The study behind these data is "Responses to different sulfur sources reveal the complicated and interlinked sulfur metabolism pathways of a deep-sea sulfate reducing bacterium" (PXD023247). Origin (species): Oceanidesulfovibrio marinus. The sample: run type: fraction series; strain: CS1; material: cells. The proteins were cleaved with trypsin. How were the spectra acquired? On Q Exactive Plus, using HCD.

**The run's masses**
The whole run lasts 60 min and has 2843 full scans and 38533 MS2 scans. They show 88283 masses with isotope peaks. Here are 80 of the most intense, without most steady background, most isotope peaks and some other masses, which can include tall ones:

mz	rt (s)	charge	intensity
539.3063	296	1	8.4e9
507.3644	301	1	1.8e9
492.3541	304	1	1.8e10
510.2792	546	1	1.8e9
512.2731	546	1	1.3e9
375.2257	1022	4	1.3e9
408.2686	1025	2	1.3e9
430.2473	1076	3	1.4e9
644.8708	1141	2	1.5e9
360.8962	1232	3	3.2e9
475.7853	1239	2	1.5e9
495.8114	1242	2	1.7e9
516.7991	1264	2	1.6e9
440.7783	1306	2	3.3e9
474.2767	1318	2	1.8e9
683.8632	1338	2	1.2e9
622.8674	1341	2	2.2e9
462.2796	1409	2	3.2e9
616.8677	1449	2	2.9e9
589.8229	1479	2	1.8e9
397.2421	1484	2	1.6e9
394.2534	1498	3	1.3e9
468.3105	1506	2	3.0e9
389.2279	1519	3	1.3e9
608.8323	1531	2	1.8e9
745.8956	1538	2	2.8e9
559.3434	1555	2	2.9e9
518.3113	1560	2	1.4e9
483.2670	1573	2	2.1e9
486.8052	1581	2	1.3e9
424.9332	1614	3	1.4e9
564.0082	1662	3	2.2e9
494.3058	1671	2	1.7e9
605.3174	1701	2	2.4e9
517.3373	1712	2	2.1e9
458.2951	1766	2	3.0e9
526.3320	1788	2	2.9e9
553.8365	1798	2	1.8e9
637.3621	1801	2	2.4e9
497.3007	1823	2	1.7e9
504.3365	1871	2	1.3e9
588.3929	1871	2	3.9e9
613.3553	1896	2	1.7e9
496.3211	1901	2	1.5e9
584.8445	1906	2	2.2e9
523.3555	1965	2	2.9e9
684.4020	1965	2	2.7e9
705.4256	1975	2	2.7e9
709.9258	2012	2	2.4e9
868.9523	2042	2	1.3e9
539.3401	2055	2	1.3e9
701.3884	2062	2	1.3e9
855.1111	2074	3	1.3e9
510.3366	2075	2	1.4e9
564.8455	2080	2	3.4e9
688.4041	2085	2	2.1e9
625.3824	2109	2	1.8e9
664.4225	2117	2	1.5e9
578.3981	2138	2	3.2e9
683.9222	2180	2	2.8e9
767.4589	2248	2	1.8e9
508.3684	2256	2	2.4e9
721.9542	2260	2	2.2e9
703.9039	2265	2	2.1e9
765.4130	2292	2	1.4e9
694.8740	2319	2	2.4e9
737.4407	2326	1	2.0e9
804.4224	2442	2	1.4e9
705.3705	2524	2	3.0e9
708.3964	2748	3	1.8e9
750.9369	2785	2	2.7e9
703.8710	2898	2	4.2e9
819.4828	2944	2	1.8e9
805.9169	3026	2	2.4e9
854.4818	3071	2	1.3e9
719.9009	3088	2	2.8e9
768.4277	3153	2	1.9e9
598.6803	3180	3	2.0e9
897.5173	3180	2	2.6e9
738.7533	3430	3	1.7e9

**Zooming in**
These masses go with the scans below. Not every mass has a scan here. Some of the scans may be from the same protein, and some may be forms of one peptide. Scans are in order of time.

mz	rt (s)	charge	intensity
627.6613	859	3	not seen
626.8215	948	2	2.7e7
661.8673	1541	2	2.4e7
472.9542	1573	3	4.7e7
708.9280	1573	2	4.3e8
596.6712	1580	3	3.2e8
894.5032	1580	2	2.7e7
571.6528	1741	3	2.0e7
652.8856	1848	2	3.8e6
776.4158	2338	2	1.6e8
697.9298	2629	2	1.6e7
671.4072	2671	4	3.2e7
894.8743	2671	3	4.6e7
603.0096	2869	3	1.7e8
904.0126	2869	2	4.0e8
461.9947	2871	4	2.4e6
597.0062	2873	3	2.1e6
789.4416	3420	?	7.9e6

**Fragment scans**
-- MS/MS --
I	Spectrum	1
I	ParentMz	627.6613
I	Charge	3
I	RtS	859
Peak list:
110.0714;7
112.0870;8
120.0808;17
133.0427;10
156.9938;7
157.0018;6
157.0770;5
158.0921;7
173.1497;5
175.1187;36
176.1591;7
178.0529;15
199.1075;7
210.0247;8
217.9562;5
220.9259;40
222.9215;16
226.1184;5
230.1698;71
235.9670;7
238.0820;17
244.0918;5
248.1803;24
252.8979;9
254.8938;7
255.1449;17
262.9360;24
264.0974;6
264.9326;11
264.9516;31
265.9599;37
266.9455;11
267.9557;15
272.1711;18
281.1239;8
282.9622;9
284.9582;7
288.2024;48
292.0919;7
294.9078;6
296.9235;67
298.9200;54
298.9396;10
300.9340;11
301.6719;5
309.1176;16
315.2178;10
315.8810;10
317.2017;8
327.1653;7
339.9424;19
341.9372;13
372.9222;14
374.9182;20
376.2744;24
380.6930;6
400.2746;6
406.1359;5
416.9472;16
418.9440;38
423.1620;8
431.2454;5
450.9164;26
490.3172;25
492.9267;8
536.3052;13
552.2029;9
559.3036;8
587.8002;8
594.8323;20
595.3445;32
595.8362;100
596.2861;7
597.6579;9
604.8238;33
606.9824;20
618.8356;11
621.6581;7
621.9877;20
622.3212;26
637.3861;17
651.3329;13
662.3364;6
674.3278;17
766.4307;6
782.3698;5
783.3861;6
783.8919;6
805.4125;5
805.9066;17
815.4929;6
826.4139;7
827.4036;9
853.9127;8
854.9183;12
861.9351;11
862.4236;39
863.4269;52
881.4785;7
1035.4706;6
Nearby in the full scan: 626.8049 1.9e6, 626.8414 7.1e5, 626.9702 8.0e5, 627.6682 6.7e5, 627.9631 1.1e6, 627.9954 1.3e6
Annotated peaks: 230.1698 (cleaved tag); 175.1187 (y_1); 604.8238 (y_8++); 622.3212 (parent-NH3+++ isotope); 621.9877 (parent-NH3+++); 272.1711 (y_2); 255.1449 (y_2-NH3); 120.0808 (F immonium); 315.2178 (y_3++); 133.0427 (C(cam) immonium); 559.3036 (b_3); 112.0870 (R-NH3 immonium); 317.2017 (b_1); 621.6581 (parent-H2O+++); 158.0921 (y_1-NH3); 431.2454 (b_2); 805.4125 (b_10++)
Likeliest peptide: [TMT6plex]-SNQNSC[Carbamidomethyl]FGQK[TMT6plex]PR, good, 90%
Protein: DNA-directed RNA polymerase subunit beta (rpoB, A0ABX6NLD5)

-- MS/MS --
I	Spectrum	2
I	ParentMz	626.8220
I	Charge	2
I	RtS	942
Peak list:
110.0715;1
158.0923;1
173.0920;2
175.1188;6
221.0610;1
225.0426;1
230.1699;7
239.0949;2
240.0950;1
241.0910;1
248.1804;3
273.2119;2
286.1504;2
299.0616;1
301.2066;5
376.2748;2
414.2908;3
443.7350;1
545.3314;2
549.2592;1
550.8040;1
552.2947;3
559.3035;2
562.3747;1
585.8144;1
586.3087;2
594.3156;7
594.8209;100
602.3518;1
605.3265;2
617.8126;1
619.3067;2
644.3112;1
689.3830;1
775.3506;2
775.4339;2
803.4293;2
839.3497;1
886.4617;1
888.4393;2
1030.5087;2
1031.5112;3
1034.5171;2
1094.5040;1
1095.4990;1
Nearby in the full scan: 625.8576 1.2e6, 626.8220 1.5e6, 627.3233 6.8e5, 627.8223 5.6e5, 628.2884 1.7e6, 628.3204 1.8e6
Annotated peaks: 594.8209 (parent-CH4SO++); 230.1699 (cleaved tag); 175.1188 (y_1); 301.2066 (b_1); 414.2908 (b_2); 286.1504 (y_2-NH3); 545.3314 (b_3); 273.2119 (a_1); 803.4293 (b_6); 775.3506 (y_7-CH4SO); 775.4339 (a_6); 888.4393 (y_8-CH4SO); 158.0923 (y_1-NH3); 617.8126 (parent-H2O++); 689.3830 (b_5); 886.4617 (b_7-CH4SO); 839.3497 (y_7); 602.3518 (b_4); 644.3112 (y_6-CH4SO)
Likeliest peptide: [TMT6plex]-ALMGSNM[Oxidation]QR, good, 90%
Protein: DNA-directed RNA polymerase subunit beta (rpoB, A0ABX6NLD5)

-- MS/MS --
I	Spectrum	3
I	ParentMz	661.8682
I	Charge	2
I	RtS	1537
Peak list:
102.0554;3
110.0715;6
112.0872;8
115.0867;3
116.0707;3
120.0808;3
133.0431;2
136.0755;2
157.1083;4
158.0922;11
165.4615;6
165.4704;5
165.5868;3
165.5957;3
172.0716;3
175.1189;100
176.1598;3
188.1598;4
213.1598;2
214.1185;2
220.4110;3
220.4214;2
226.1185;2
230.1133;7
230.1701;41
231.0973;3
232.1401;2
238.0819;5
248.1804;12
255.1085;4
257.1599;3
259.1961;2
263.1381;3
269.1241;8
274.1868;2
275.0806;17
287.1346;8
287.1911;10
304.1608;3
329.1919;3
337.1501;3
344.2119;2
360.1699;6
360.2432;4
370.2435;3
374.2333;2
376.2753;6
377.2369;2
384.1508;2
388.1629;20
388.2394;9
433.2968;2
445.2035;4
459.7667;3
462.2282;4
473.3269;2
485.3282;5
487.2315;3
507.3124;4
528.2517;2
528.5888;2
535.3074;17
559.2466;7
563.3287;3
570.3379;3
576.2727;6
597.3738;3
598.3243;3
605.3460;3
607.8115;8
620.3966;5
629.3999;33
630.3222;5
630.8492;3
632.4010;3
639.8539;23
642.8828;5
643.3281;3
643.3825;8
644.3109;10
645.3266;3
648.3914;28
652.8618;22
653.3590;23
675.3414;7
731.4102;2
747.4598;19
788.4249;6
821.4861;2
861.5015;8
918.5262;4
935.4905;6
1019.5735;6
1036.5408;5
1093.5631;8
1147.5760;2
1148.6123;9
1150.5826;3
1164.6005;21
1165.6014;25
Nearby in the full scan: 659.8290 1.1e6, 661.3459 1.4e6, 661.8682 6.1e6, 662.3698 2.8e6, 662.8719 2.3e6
Annotated peaks: 175.1189 (y_1); 230.1701 (cleaved tag); 648.3914 (b_4); 653.3590 (parent-NH3++); 652.8618 (parent-H2O++); 747.4598 (b_5); 535.3074 (b_3); 158.0922 (y_1-NH3); 287.1911 (b_1); 388.2394 (b_2); 1148.6123 (b_9); 287.1346 (y_2-NH3); 861.5015 (b_6); 112.0872 (R-NH3 immonium); 675.3414 (y_6); 559.2466 (y_5-NH3); 788.4249 (y_7); 935.4905 (y_8); 1019.5735 (b_8); 576.2727 (y_5); 620.3966 (a_4); 1036.5408 (y_9); 918.5262 (b_7); 157.1083 (y_1-H2O); 507.3124 (a_3); 360.2432 (a_2); 445.2035 (y_4-NH3); 462.2282 (y_4); 102.0554 (E immonium); 172.0716 (int(NG)); 120.0808 (F immonium); 304.1608 (y_2); 231.0973 (int(TE)); 259.1961 (a_1); 214.1185 (int(VN)); 213.1598 (int(IV))
Likeliest peptide: [TMT6plex]-GTFIVNGTER, firm, 99%
Protein: DNA-directed RNA polymerase subunit beta (rpoB, A0ABX6NLD5)

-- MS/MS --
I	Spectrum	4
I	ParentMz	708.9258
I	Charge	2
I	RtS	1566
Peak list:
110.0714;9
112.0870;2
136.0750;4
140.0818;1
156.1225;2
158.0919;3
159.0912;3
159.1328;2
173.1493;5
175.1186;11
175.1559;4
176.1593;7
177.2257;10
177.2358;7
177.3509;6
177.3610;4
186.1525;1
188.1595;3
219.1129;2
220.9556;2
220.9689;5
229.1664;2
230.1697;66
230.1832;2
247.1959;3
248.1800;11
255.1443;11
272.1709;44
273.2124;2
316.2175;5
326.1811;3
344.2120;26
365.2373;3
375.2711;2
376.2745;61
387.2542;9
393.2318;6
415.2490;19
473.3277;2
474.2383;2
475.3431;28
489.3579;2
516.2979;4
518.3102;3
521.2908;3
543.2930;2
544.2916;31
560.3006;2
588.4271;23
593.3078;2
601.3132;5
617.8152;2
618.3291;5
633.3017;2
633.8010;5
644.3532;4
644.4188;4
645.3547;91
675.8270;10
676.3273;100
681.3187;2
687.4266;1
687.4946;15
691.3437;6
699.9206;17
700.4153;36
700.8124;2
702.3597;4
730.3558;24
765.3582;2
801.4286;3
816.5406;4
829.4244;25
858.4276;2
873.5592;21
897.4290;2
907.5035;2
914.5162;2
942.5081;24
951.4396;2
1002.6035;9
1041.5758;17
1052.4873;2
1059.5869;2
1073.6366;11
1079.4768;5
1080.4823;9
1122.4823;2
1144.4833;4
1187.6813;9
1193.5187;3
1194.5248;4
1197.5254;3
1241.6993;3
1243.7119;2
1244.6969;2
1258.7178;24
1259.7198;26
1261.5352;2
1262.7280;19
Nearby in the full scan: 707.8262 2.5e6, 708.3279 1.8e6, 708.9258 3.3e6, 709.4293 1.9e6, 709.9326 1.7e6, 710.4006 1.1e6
Annotated peaks: 230.1697 (cleaved tag); 376.2745 (y_1); 700.4153 (parent-NH3++); 544.2916 (b_3); 475.3431 (y_2); 344.2120 (b_1); 829.4244 (b_6); 730.3558 (b_5); 942.5081 (b_7); 588.4271 (y_3); 873.5592 (y_6); 415.2490 (b_2); 699.9206 (parent-H2O++); 1041.5758 (b_8); 687.4946 (y_4); 1073.6366 (y_8); 1002.6035 (y_7); 387.2542 (a_2); 601.3132 (b_4); 316.2175 (a_1); 702.3597 (a_5); 516.2979 (a_3); 816.5406 (y_5); 801.4286 (a_6); 914.5162 (a_7)
Likeliest peptide: [TMT6plex]-NAEGEVIVK[TMT6plex], firm, 99%
Protein: DNA-directed RNA polymerase subunit beta (rpoB, A0ABX6NLD5)

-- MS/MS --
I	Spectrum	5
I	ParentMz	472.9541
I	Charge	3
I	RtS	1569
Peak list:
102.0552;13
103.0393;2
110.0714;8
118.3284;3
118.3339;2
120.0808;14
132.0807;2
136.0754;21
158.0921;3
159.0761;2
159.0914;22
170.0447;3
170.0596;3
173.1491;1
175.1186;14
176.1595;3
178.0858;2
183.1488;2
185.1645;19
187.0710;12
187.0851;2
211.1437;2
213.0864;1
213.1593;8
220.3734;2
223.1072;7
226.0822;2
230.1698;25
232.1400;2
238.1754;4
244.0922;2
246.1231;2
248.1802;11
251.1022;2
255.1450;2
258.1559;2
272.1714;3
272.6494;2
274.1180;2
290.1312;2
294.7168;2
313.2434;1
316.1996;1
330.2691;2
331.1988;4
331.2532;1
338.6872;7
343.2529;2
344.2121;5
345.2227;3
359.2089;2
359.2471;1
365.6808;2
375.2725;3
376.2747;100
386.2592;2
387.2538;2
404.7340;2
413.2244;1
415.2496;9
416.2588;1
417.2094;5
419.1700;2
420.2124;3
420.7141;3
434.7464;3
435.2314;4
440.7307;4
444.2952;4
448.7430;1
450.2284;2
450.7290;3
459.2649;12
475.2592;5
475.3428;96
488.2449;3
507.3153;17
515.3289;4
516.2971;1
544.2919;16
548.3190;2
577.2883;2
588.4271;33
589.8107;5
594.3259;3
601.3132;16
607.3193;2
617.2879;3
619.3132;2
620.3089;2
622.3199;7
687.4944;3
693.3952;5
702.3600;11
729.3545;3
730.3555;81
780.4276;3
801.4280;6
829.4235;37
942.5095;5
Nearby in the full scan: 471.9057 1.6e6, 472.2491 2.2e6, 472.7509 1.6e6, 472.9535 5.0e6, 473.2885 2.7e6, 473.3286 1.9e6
Same neutral mass as scan 4, at another charge and at about the same time. Recurring here: that scan's b_4, b_5, b_6, b_7, y_1, y_2, y_3 and y_4.
Annotated peaks: 376.2747 (y_1); 475.3428 (y_2); 730.3555 (b_5); 829.4235 (b_6); 588.4271 (y_3); 230.1698 (cleaved tag); 185.1645 (int(VI-CO)); 544.2919 (b_3); 601.3132 (b_4); 102.0552 (E immonium); 187.0710 (int(EG)); 702.3600 (a_5); 415.2496 (b_2); 213.1593 (int(VI)); 801.4280 (a_6); 344.2121 (b_1); 942.5095 (b_7); 238.1754 (y_2++); 687.4944 (y_4); 387.2538 (a_2); 159.0761 (int(EG-CO)); 294.7168 (y_3++); 516.2971 (a_3); 359.2471 (y_1-NH3)
Likeliest peptide: [TMT6plex]-NAEGEVIVK[TMT6plex], firm, 99%
Protein: DNA-directed RNA polymerase subunit beta (rpoB, A0ABX6NLD5)

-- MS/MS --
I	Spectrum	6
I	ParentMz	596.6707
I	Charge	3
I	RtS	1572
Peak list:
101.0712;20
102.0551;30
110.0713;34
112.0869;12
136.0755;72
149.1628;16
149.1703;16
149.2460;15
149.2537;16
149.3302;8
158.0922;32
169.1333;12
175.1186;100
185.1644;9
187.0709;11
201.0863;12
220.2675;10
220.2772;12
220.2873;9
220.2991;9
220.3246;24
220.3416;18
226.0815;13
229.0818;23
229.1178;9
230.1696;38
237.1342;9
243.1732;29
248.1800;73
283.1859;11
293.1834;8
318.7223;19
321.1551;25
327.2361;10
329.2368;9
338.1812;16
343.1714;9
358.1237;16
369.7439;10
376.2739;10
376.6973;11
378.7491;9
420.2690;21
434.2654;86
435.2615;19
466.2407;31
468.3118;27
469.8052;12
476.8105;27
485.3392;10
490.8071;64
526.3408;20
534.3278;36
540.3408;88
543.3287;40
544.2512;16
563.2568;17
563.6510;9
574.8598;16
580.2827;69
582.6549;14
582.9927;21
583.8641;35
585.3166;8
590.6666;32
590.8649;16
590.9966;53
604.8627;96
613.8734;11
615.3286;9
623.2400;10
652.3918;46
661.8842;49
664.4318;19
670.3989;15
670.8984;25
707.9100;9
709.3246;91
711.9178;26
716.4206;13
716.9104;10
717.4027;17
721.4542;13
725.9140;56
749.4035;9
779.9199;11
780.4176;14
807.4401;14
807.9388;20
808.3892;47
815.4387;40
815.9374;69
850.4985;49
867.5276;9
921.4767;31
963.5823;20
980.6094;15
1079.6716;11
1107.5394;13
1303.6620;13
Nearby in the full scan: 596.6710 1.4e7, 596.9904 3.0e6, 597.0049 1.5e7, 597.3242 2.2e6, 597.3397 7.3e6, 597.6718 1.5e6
Annotated peaks: 175.1186 (y_1); 604.8627 (b_9++); 709.3246 (y_5); 540.3408 (b_8++); 434.2654 (b_6++); 136.0755 (Y immonium); 580.2827 (y_4); 490.8071 (b_7++); 725.9140 (b_11++); 590.9966 (parent-NH3+++); 661.8842 (b_10++); 850.4985 (b_6-NH3); 808.3892 (y_6); 230.1696 (cleaved tag); 158.0922 (y_1-NH3); 590.6666 (parent-H2O+++); 466.2407 (y_3); 921.4767 (y_7); 102.0551 (E immonium); 243.1732 (b_2++); 468.3118 (b_2-NH3); 321.1551 (y_2-NH3); 963.5823 (b_7-NH3); 101.0712 (Q immonium); 807.9388 (b_12++ isotope); 664.4318 (b_4-NH3); 717.4027 (b_11-NH3++); 563.2568 (y_4-NH3); 338.1812 (y_2); 980.6094 (b_7); 807.4401 (b_12++); 721.4542 (b_5-NH3); 1303.6620 (y_11); 1107.5394 (y_9); 112.0869 (R-NH3 immonium); 187.0709 (int(GE)); 283.1859 (b_3-NH3++); 1079.6716 (b_8); 369.7439 (b_5++); 485.3392 (b_2); 716.9104 (b_11-H2O++); 229.1178 (int(VE)); 867.5276 (b_6); 329.2368 (b_1)
Likeliest peptide: [TMT6plex]-VRPVGELVENQYR, firm, 99%
Protein: DNA-directed RNA polymerase subunit beta (rpoB, A0ABX6NLD5)

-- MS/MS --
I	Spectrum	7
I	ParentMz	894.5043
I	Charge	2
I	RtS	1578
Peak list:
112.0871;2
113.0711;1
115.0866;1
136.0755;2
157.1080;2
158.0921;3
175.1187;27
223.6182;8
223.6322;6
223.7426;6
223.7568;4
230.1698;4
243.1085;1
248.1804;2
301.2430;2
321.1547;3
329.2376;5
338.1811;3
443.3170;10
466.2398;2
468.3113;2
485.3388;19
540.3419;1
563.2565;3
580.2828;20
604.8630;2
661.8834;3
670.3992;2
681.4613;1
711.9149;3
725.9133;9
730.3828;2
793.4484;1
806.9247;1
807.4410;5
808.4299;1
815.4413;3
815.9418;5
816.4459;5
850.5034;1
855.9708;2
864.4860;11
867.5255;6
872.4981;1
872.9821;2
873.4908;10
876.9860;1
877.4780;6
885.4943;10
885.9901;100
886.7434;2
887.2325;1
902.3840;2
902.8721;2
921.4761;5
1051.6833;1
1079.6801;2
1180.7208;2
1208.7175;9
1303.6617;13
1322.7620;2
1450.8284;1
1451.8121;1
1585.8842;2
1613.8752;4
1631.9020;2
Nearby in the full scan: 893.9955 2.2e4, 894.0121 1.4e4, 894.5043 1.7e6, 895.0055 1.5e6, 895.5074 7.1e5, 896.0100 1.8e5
The same neutral mass as scan 6, in a different charge state and at about the same time. Recurring here: that scan's b_11++, b_12++, y_1, y_2, y_3, y_4, y_7 and y_11.
Annotated peaks: 885.9901 (parent-NH3++); 175.1187 (y_1); 580.2828 (y_4); 485.3388 (b_2); 1303.6617 (y_11); 885.4943 (parent-H2O++); 1208.7175 (b_9); 725.9133 (b_11++); 867.5255 (b_6); 921.4761 (y_7); 329.2376 (b_1); 807.4410 (b_12++); 1613.8752 (b_12); 230.1698 (cleaved tag); 321.1547 (y_2-NH3); 338.1811 (y_2); 158.0921 (y_1-NH3); 661.8834 (b_10++); 563.2565 (y_4-NH3); 468.3113 (b_2-NH3); 157.1080 (y_1-H2O); 604.8630 (b_9++); 730.3828 (y_12++); 112.0871 (R-NH3 immonium); 466.2398 (y_3); 1585.8842 (a_12); 301.2430 (a_1); 1079.6801 (b_8); 1322.7620 (b_10); 136.0755 (Y immonium); 1180.7208 (a_9); 1450.8284 (b_11); 681.4613 (b_4); 243.1085 (int(NQ)); 540.3419 (b_8++); 850.5034 (b_6-NH3); 1051.6833 (a_8)
Likeliest peptide: [TMT6plex]-VRPVGELVENQYR, firm, 99%
Protein: DNA-directed RNA polymerase subunit beta (rpoB, A0ABX6NLD5)

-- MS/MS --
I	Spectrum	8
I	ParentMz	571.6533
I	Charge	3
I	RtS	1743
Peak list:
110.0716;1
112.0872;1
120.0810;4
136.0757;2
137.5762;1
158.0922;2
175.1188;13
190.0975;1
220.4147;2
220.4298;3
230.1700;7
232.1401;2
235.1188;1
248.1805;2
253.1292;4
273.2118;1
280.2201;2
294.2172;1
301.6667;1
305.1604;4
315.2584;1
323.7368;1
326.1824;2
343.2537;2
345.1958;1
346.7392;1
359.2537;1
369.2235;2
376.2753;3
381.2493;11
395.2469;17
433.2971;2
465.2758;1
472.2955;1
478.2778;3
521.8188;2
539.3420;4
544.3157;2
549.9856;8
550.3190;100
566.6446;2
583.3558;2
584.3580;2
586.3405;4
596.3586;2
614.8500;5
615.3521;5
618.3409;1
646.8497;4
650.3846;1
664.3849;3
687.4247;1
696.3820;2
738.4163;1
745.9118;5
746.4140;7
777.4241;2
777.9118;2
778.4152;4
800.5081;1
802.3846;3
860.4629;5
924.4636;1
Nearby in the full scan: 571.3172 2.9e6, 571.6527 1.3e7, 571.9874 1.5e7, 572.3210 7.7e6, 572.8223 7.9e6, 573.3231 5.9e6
Annotated peaks: 550.3190 (parent-CH4SO+++); 395.2469 (b_3++); 175.1188 (y_1); 230.1700 (cleaved tag); 860.4629 (y_8-CH4SO); 120.0810 (F immonium); 646.8497 (b_8++); 305.1604 (y_2-NH3); 478.2778 (y_4); 158.0922 (y_1-NH3); 696.3820 (b_9++); 777.4241 (y_7); 294.2172 (b_1++); 112.0872 (R-NH3 immonium); 618.3409 (b_7++); 924.4636 (y_8)
Likeliest peptide: [TMT6plex]-K[TMT6plex]SDM[Oxidation]GLEGVFR, firm, 99%
Protein: DNA-directed RNA polymerase subunit beta (rpoB, A0ABX6NLD5)

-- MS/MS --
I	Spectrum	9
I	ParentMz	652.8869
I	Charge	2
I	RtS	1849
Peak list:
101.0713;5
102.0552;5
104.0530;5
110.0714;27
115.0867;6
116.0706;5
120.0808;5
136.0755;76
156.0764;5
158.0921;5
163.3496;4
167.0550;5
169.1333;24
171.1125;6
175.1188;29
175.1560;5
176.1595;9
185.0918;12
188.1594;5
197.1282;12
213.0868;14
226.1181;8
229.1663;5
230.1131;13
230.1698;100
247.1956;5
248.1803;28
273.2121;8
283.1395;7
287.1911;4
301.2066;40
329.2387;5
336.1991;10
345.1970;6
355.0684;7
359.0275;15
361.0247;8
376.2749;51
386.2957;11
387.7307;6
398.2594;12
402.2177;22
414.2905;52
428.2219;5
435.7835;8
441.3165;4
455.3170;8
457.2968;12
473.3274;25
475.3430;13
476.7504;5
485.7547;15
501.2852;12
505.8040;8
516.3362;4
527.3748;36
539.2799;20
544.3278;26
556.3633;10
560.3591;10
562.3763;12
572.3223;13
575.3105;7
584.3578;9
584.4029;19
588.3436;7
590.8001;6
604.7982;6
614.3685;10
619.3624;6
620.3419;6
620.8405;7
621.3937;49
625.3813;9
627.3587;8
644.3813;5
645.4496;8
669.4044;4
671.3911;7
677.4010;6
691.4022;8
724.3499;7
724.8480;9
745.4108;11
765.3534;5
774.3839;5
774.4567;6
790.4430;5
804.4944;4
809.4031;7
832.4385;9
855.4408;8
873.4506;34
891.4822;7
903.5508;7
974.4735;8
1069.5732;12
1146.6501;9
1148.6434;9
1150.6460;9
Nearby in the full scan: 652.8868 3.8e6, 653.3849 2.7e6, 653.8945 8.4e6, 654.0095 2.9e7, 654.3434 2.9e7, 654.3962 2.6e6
Annotated peaks: 230.1698 (cleaved tag); 376.2749 (y_1); 473.3274 (y_2); 402.2177 (b_2); 501.2852 (b_3); 745.4108 (b_5); 614.3685 (b_4); 560.3591 (y_3); 832.4385 (b_6); 691.4022 (y_4); 455.3170 (y_2-H2O); 903.5508 (y_6); 104.0530 (M immonium); 287.1911 (b_1)
Likeliest peptide: [TMT6plex]-GDVLMSPK[TMT6plex], good, 90%
Protein: DNA-directed RNA polymerase subunit beta (rpoB, A0ABX6NLD5)

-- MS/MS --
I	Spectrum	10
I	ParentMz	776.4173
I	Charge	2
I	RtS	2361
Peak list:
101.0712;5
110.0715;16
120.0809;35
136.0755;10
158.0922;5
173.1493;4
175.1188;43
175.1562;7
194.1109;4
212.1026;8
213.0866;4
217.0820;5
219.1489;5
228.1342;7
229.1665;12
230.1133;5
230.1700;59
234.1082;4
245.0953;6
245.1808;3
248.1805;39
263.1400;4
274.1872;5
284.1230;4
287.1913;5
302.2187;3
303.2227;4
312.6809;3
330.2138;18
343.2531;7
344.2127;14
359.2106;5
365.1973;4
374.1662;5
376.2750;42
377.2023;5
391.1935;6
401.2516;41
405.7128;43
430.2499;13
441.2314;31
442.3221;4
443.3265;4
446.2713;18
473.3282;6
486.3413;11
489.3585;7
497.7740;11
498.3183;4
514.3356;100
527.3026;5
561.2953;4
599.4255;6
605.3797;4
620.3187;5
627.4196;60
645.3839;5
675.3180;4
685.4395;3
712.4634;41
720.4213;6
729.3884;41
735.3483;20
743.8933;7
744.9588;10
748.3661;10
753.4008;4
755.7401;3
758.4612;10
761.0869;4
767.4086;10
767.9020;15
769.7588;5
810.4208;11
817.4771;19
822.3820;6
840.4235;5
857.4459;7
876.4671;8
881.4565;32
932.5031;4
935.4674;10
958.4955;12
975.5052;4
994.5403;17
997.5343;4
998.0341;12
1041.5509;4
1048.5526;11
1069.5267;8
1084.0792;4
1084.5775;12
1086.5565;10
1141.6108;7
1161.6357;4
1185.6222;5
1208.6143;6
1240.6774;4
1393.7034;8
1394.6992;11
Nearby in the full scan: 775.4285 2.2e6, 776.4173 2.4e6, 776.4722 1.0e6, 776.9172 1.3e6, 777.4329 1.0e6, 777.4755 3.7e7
Annotated peaks: 230.1700 (cleaved tag); 175.1188 (y_1); 120.0809 (F immonium); 735.3483 (b_4); 817.4771 (y_7); 767.9020 (parent-NH3++); 344.2127 (b_1); 1048.5526 (b_7); 935.4674 (b_6); 767.4086 (parent-H2O++); 391.1935 (y_3); 1208.6143 (y_10); 822.3820 (b_5); 374.1662 (y_3-NH3); 620.3187 (b_3); 158.0922 (y_1-NH3); 932.5031 (y_8); 1161.6357 (b_8)
Likeliest peptide: [TMT6plex]-NFEDSILISER, firm, 99%
Protein: DNA-directed RNA polymerase subunit beta (rpoB, A0ABX6NLD5)

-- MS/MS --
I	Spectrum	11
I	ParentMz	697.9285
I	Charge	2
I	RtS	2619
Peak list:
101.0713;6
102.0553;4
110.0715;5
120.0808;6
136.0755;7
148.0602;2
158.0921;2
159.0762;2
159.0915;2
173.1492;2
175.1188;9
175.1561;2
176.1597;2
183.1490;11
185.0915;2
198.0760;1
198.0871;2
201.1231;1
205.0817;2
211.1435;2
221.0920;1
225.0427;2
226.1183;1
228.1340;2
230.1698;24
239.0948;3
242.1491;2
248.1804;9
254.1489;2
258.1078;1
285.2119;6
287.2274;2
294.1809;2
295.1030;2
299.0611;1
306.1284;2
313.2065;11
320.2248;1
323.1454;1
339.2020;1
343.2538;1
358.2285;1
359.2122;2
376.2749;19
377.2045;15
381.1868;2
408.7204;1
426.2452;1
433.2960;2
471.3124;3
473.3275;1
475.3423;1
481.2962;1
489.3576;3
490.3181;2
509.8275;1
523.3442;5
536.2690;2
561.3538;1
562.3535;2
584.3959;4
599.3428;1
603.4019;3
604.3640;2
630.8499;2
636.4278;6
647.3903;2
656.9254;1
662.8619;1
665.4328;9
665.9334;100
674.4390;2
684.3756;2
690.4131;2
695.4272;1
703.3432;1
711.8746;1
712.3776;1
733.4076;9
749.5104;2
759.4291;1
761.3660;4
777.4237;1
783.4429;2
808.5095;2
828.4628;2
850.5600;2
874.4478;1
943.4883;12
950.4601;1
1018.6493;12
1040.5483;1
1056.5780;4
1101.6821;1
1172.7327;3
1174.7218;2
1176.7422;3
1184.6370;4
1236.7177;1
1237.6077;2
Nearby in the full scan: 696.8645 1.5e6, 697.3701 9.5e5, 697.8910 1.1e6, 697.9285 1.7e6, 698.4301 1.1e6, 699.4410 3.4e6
Annotated peaks: 230.1698 (cleaved tag); 376.2749 (y_1); 377.2045 (b_1); 1018.6493 (y_7); 120.0808 (F immonium); 636.4278 (y_3); 523.3442 (y_2); 850.5600 (y_5); 808.5095 (b_6-CH4SO); 749.5104 (y_4); 695.4272 (b_5-CH4SO); 759.4291 (b_5); 481.2962 (b_3-CH4SO); 509.8275 (y_7++)
Likeliest peptide: [TMT6plex]-M[Oxidation]PATILFK[TMT6plex], firm, 99%
Protein: DNA-directed RNA polymerase subunit beta (rpoB, A0ABX6NLD5)

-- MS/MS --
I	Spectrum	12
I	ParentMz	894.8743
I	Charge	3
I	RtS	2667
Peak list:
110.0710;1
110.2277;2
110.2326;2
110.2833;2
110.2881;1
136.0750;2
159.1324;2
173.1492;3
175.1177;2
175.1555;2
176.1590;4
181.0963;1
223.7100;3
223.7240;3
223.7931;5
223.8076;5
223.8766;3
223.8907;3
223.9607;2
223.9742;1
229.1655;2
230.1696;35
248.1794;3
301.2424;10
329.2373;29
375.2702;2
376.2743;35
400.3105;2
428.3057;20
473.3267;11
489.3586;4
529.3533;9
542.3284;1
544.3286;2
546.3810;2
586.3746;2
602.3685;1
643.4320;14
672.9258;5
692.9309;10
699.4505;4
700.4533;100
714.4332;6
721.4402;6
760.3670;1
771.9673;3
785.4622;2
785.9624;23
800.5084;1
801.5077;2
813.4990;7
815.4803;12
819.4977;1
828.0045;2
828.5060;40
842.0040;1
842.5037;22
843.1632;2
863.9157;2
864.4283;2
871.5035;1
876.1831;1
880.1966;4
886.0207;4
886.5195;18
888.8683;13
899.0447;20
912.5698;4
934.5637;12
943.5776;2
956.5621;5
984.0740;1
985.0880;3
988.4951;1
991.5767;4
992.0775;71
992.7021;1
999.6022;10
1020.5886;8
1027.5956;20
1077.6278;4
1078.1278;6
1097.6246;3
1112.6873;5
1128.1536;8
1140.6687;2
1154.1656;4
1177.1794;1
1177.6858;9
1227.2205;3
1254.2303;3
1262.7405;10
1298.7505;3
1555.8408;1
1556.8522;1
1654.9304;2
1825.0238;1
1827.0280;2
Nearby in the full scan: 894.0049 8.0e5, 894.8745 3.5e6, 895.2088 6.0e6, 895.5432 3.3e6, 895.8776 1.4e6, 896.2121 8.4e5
Annotated peaks: 700.4533 (y_5); 992.0775 (b_15++); 828.5060 (y_12++); 376.2743 (y_1); 230.1696 (cleaved tag); 329.2373 (b_1); 785.9624 (b_11++); 842.5037 (b_12++); 428.3057 (b_2); 1027.5956 (b_8); 899.0447 (b_13++); 886.5195 (y_7); 643.4320 (y_4); 888.8683 (parent-H2O+++); 815.4803 (y_6); 934.5637 (b_14++); 301.2424 (a_1); 999.6022 (y_8); 692.9309 (b_9++); 1177.6858 (y_19++); 529.3533 (b_3); 1020.5886 (b_16++); 1128.1536 (y_18++); 813.4990 (b_6); 1078.1278 (y_17++ isotope); 714.4332 (b_5); 721.4402 (b_10++); 1112.6873 (y_9); 912.5698 (b_7); 1154.1656 (b_19++); 1077.6278 (y_17++); 886.0207 (y_13++); 489.3586 (y_2); 1097.6246 (b_18++); 985.0880 (y_15++); 1298.7505 (y_11); 586.3746 (b_4); 400.3105 (a_2); 785.4622 (y_19+++); 546.3810 (y_3); 544.3286 (int(K[TMT6plex]GE)); 819.4977 (y_12-H2O++)
Likeliest peptide: [TMT6plex]-VVTGQVVDK[TMT6plex]GEILADGPGIK[TMT6plex], firm, 99%
Protein: DNA-directed RNA polymerase subunit beta (rpoB, A0ABX6NLD5)

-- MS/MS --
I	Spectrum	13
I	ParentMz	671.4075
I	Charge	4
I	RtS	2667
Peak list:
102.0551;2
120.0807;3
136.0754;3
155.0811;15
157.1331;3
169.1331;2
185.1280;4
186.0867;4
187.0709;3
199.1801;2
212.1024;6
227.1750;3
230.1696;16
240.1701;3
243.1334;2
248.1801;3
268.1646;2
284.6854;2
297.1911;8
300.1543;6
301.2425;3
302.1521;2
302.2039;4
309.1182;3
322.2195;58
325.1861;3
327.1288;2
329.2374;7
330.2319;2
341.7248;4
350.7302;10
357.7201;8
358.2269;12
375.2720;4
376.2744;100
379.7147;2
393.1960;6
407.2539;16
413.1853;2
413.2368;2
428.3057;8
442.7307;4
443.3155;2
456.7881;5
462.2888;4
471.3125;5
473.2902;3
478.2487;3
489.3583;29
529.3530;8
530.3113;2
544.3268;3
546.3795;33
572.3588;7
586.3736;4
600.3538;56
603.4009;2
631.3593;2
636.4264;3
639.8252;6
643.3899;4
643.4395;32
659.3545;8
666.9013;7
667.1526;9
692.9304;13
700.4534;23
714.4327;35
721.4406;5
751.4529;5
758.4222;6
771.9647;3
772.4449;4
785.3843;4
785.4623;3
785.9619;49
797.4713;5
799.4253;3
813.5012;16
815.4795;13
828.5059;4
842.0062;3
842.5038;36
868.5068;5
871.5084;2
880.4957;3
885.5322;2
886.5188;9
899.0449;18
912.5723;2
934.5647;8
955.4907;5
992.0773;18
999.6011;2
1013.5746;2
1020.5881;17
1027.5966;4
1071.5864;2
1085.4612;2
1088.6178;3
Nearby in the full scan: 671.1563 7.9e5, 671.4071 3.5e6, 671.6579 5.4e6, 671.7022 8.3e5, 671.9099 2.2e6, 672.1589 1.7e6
The same neutral mass as scan 12, at another charge and at about the same time. Recurring here: scan 12's y_2, y_3, y_5, y_6, y_7, y_8, y_12++ and y_19+++.
Annotated peaks: 376.2744 (y_1); 322.2195 (y_4++); 785.9619 (b_11++); 842.5038 (b_12++); 714.4327 (b_5); 546.3795 (y_3); 489.3583 (y_2); 700.4534 (y_5); 992.0773 (b_15++); 899.0449 (b_13++); 1020.5881 (b_16++); 230.1696 (cleaved tag); 813.5012 (b_6); 155.0811 (int(GP)); 815.4795 (y_6); 692.9304 (b_9++); 350.7302 (y_5++); 886.5188 (y_7); 667.1526 (parent-NH3++++); 659.3545 (int(DK[TMT6plex]GE)); 428.3057 (b_2); 934.5647 (b_14++); 529.3530 (b_3); 329.2374 (b_1); 572.3588 (int(VDK[TMT6plex])); 666.9013 (parent-H2O++++); 212.1024 (int(GPG)); 300.1543 (int(GEI)); 868.5068 (y_7-H2O); 797.4713 (y_6-H2O); 721.4406 (b_10++); 828.5059 (y_12++); 1027.5966 (b_8); 586.3736 (b_4); 185.1280 (int(LA)); 186.0867 (int(GQ)); 187.0709 (int(GE)); 157.1331 (int(LA-CO)); 227.1750 (int(IL)); 325.1861 (int(GPGI)); 473.2902 (int(DK[TMT6plex])); 544.3268 (int(K[TMT6plex]GE)); 1088.6178 (b_18-H2O++); 785.4623 (y_19+++); 301.2425 (a_1); 268.1646 (int(PGI)); 199.1801 (int(IL-CO)); 999.6011 (y_8); 243.1334 (int(EI)); 413.2368 (int(GEIL)); 327.1288 (int(DGPG)); 912.5723 (b_7); 530.3113 (int(DK[TMT6plex]G)); 102.0551 (E immonium)
Likeliest peptide: [TMT6plex]-VVTGQVVDK[TMT6plex]GEILADGPGIK[TMT6plex], firm, 99%
Protein: DNA-directed RNA polymerase subunit beta (rpoB, A0ABX6NLD5)

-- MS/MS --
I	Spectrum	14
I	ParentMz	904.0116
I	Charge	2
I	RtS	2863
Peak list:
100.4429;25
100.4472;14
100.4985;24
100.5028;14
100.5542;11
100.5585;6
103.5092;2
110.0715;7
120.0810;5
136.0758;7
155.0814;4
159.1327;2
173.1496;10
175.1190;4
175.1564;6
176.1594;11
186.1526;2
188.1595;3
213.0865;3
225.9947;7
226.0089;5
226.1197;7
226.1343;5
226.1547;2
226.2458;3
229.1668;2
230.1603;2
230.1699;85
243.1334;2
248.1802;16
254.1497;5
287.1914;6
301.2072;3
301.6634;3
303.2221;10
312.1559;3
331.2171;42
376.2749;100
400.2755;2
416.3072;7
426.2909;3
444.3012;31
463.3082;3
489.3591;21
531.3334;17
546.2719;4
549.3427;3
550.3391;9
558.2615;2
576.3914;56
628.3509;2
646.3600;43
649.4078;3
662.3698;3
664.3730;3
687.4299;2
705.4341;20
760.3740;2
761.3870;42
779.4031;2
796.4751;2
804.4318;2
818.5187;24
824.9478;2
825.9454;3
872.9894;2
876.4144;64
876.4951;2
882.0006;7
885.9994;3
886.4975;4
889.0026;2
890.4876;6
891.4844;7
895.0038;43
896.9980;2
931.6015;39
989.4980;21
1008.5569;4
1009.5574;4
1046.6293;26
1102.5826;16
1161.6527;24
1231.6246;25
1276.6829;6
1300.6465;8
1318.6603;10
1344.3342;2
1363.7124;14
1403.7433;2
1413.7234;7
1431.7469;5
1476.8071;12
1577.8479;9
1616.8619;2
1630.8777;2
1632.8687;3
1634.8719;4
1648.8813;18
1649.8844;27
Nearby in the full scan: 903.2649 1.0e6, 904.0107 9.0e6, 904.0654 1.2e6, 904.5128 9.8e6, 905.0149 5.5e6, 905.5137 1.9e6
Annotated peaks: 376.2749 (y_1); 230.1699 (cleaved tag); 876.4144 (b_6); 576.3914 (y_3); 646.3600 (b_4); 895.0038 (parent-H2O++); 331.2171 (b_1); 761.3870 (b_5); 931.6015 (y_6); 444.3012 (b_2); 1046.6293 (y_7); 1231.6246 (b_9); 818.5187 (y_5); 1161.6527 (y_8); 489.3591 (y_2); 989.4980 (b_7); 705.4341 (y_4); 531.3334 (b_3); 1102.5826 (b_8); 1363.7124 (y_10); 1476.8071 (y_11); 303.2221 (a_1); 1318.6603 (b_10); 1300.6465 (b_10-H2O); 1413.7234 (b_11-H2O); 416.3072 (a_2); 1276.6829 (y_9); 1431.7469 (b_11); 426.2909 (b_2-H2O); 687.4299 (y_4-H2O); 243.1334 (int(LE)); 628.3509 (b_4-H2O); 1403.7433 (a_11)
Likeliest peptide: [TMT6plex]-TLSDDDILESIK[TMT6plex], firm, 99%
Protein: DNA-directed RNA polymerase subunit beta (rpoB, A0ABX6NLD5)

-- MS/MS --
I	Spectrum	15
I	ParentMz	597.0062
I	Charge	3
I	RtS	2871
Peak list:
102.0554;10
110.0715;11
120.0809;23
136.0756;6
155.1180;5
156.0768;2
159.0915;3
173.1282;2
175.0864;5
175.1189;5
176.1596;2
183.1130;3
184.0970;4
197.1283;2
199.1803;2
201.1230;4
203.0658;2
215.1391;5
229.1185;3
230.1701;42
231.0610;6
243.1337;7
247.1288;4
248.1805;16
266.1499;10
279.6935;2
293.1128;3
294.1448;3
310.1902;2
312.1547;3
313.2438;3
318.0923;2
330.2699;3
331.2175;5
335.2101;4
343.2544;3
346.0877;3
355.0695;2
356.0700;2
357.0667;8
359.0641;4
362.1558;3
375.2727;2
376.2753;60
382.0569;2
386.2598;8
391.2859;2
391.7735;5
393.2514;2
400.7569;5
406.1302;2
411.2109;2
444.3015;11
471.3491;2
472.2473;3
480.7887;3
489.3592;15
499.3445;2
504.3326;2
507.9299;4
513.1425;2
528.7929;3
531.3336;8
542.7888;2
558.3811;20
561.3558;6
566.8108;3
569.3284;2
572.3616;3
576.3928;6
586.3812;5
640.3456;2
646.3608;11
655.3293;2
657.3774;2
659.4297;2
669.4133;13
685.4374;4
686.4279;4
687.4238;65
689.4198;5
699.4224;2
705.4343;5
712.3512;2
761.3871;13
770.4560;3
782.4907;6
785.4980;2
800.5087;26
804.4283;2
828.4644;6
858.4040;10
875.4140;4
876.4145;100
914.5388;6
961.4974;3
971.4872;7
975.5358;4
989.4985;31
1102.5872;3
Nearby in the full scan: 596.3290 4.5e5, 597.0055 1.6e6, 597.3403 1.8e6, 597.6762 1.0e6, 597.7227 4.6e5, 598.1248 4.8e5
Compared with scan 14, the neutral mass is about 18.01 Da lighter. Recurring here: that scan's b_3, b_4, b_5, b_6, b_7, b_8, y_1 and y_2. Moved by the same mass: that scan's y_3 to 558.3811, y_4 to 687.4238, y_5 to 800.5087.
Annotated peaks: 876.4145 (b_6); 687.4238 (y_4); 376.2753 (y_1); 230.1701 (cleaved tag); 989.4985 (b_7); 800.5087 (y_5); 558.3811 (y_3); 489.3592 (y_2); 669.4133 (y_4-H2O); 761.3871 (b_5); 646.3608 (b_4); 444.3015 (b_2); 858.4040 (b_6-H2O); 102.0554 (E immonium); 531.3336 (b_3); 243.1337 (int(LE)); 971.4872 (b_7-H2O); 782.4907 (y_5-H2O); 231.0610 (int(DD)); 400.7569 (y_5++); 331.2175 (b_1); 155.1180 (int(S[Dehydrated]I-CO)); 215.1391 (int(LE-CO)); 201.1230 (int(LS)); 335.2101 (y_4-H2O++); 312.1547 (int(LES[Dehydrated])); 183.1130 (int(S[Dehydrated]I)); 1102.5872 (b_8); 346.0877 (int(DDD)); 294.1448 (int(LES[Dehydrated]-H2O)); 229.1185 (int(DI)); 961.4974 (a_7); 173.1282 (int(LS-CO)); 471.3491 (y_2-H2O); 203.0658 (int(SD)); 279.6935 (y_3++); 318.0923 (int(SDD))
Likeliest peptide: [TMT6plex]-TLSDDDILES[Dehydrated]IK[TMT6plex], fair, 75%; alternatively [TMT6plex]-TLSDDDILE[Dehydrated]SIK[TMT6plex], speculative, 15%
Protein: DNA-directed RNA polymerase subunit beta (rpoB, A0ABX6NLD5)

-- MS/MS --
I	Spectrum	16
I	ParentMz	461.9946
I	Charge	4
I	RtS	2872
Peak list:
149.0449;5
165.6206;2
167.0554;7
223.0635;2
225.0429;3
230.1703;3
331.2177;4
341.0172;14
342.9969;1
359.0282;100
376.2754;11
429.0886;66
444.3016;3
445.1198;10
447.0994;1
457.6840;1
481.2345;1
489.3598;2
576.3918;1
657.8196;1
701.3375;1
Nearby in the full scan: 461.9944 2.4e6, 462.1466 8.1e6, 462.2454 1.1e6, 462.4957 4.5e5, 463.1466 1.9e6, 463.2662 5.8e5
Annotated peaks: 376.2754 (y_1); 331.2177 (b_1); 444.3016 (b_2); 230.1703 (cleaved tag); 489.3598 (y_2); 576.3918 (y_3); 657.8196 (y_9++); 701.3375 (y_10++)
Likeliest peptide: [TMT6plex]-TLSDDDILESIK[TMT6plex] plus a calcium ion in place of two protons (+37.947 Da), site not determined, tentative, 40%; alternatively another sequence or form, tentative, 60%
Protein: DNA-directed RNA polymerase subunit beta (rpoB, A0ABX6NLD5), if the peptide is right

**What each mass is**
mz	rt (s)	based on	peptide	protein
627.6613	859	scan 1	[TMT6plex]-SNQNSC[Carbamidomethyl]FGQK[TMT6plex]PR	rpoB
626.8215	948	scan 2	[TMT6plex]-ALMGSNM[Oxidation]QR	rpoB
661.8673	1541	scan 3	[TMT6plex]-GTFIVNGTER	rpoB
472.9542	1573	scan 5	[TMT6plex]-NAEGEVIVK[TMT6plex]	rpoB
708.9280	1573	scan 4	[TMT6plex]-NAEGEVIVK[TMT6plex]	rpoB
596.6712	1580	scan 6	[TMT6plex]-VRPVGELVENQYR	rpoB
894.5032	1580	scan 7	[TMT6plex]-VRPVGELVENQYR	rpoB
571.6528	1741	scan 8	[TMT6plex]-K[TMT6plex]SDM[Oxidation]GLEGVFR	rpoB
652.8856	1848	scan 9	[TMT6plex]-GDVLMSPK[TMT6plex]	rpoB
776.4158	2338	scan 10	[TMT6plex]-NFEDSILISER	rpoB
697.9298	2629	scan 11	[TMT6plex]-M[Oxidation]PATILFK[TMT6plex]	rpoB
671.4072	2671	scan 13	[TMT6plex]-VVTGQVVDK[TMT6plex]GEILADGPGIK[TMT6plex]	rpoB
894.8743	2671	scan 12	[TMT6plex]-VVTGQVVDK[TMT6plex]GEILADGPGIK[TMT6plex]	rpoB
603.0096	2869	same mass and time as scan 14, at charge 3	[TMT6plex]-TLSDDDILESIK[TMT6plex]	rpoB
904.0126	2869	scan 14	[TMT6plex]-TLSDDDILESIK[TMT6plex]	rpoB
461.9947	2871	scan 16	[TMT6plex]-TLSDDDILESIK[TMT6plex] plus a calcium ion in place of two protons (+37.947 Da), site not determined (only a guess)	rpoB, if the peptide is right
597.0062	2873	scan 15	[TMT6plex]-TLSDDDILES[Dehydrated]IK[TMT6plex] (site uncertain)	rpoB
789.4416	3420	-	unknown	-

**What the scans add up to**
- Scans 1, 2, 3, 4, 5, 6, 7, 8, 9, 10, 11, 12, 13, 14 and 15: 11 peptides of DNA-directed RNA polymerase subunit beta (rpoB, A0ABX6NLD5). These scans cover residues 40-50, 132-141, 202-209, 255-263, 418-429, 452-464, 639-646, 678-686, 759-790 and 811-821 of its 1367 residues. Scan 16 may belong here too.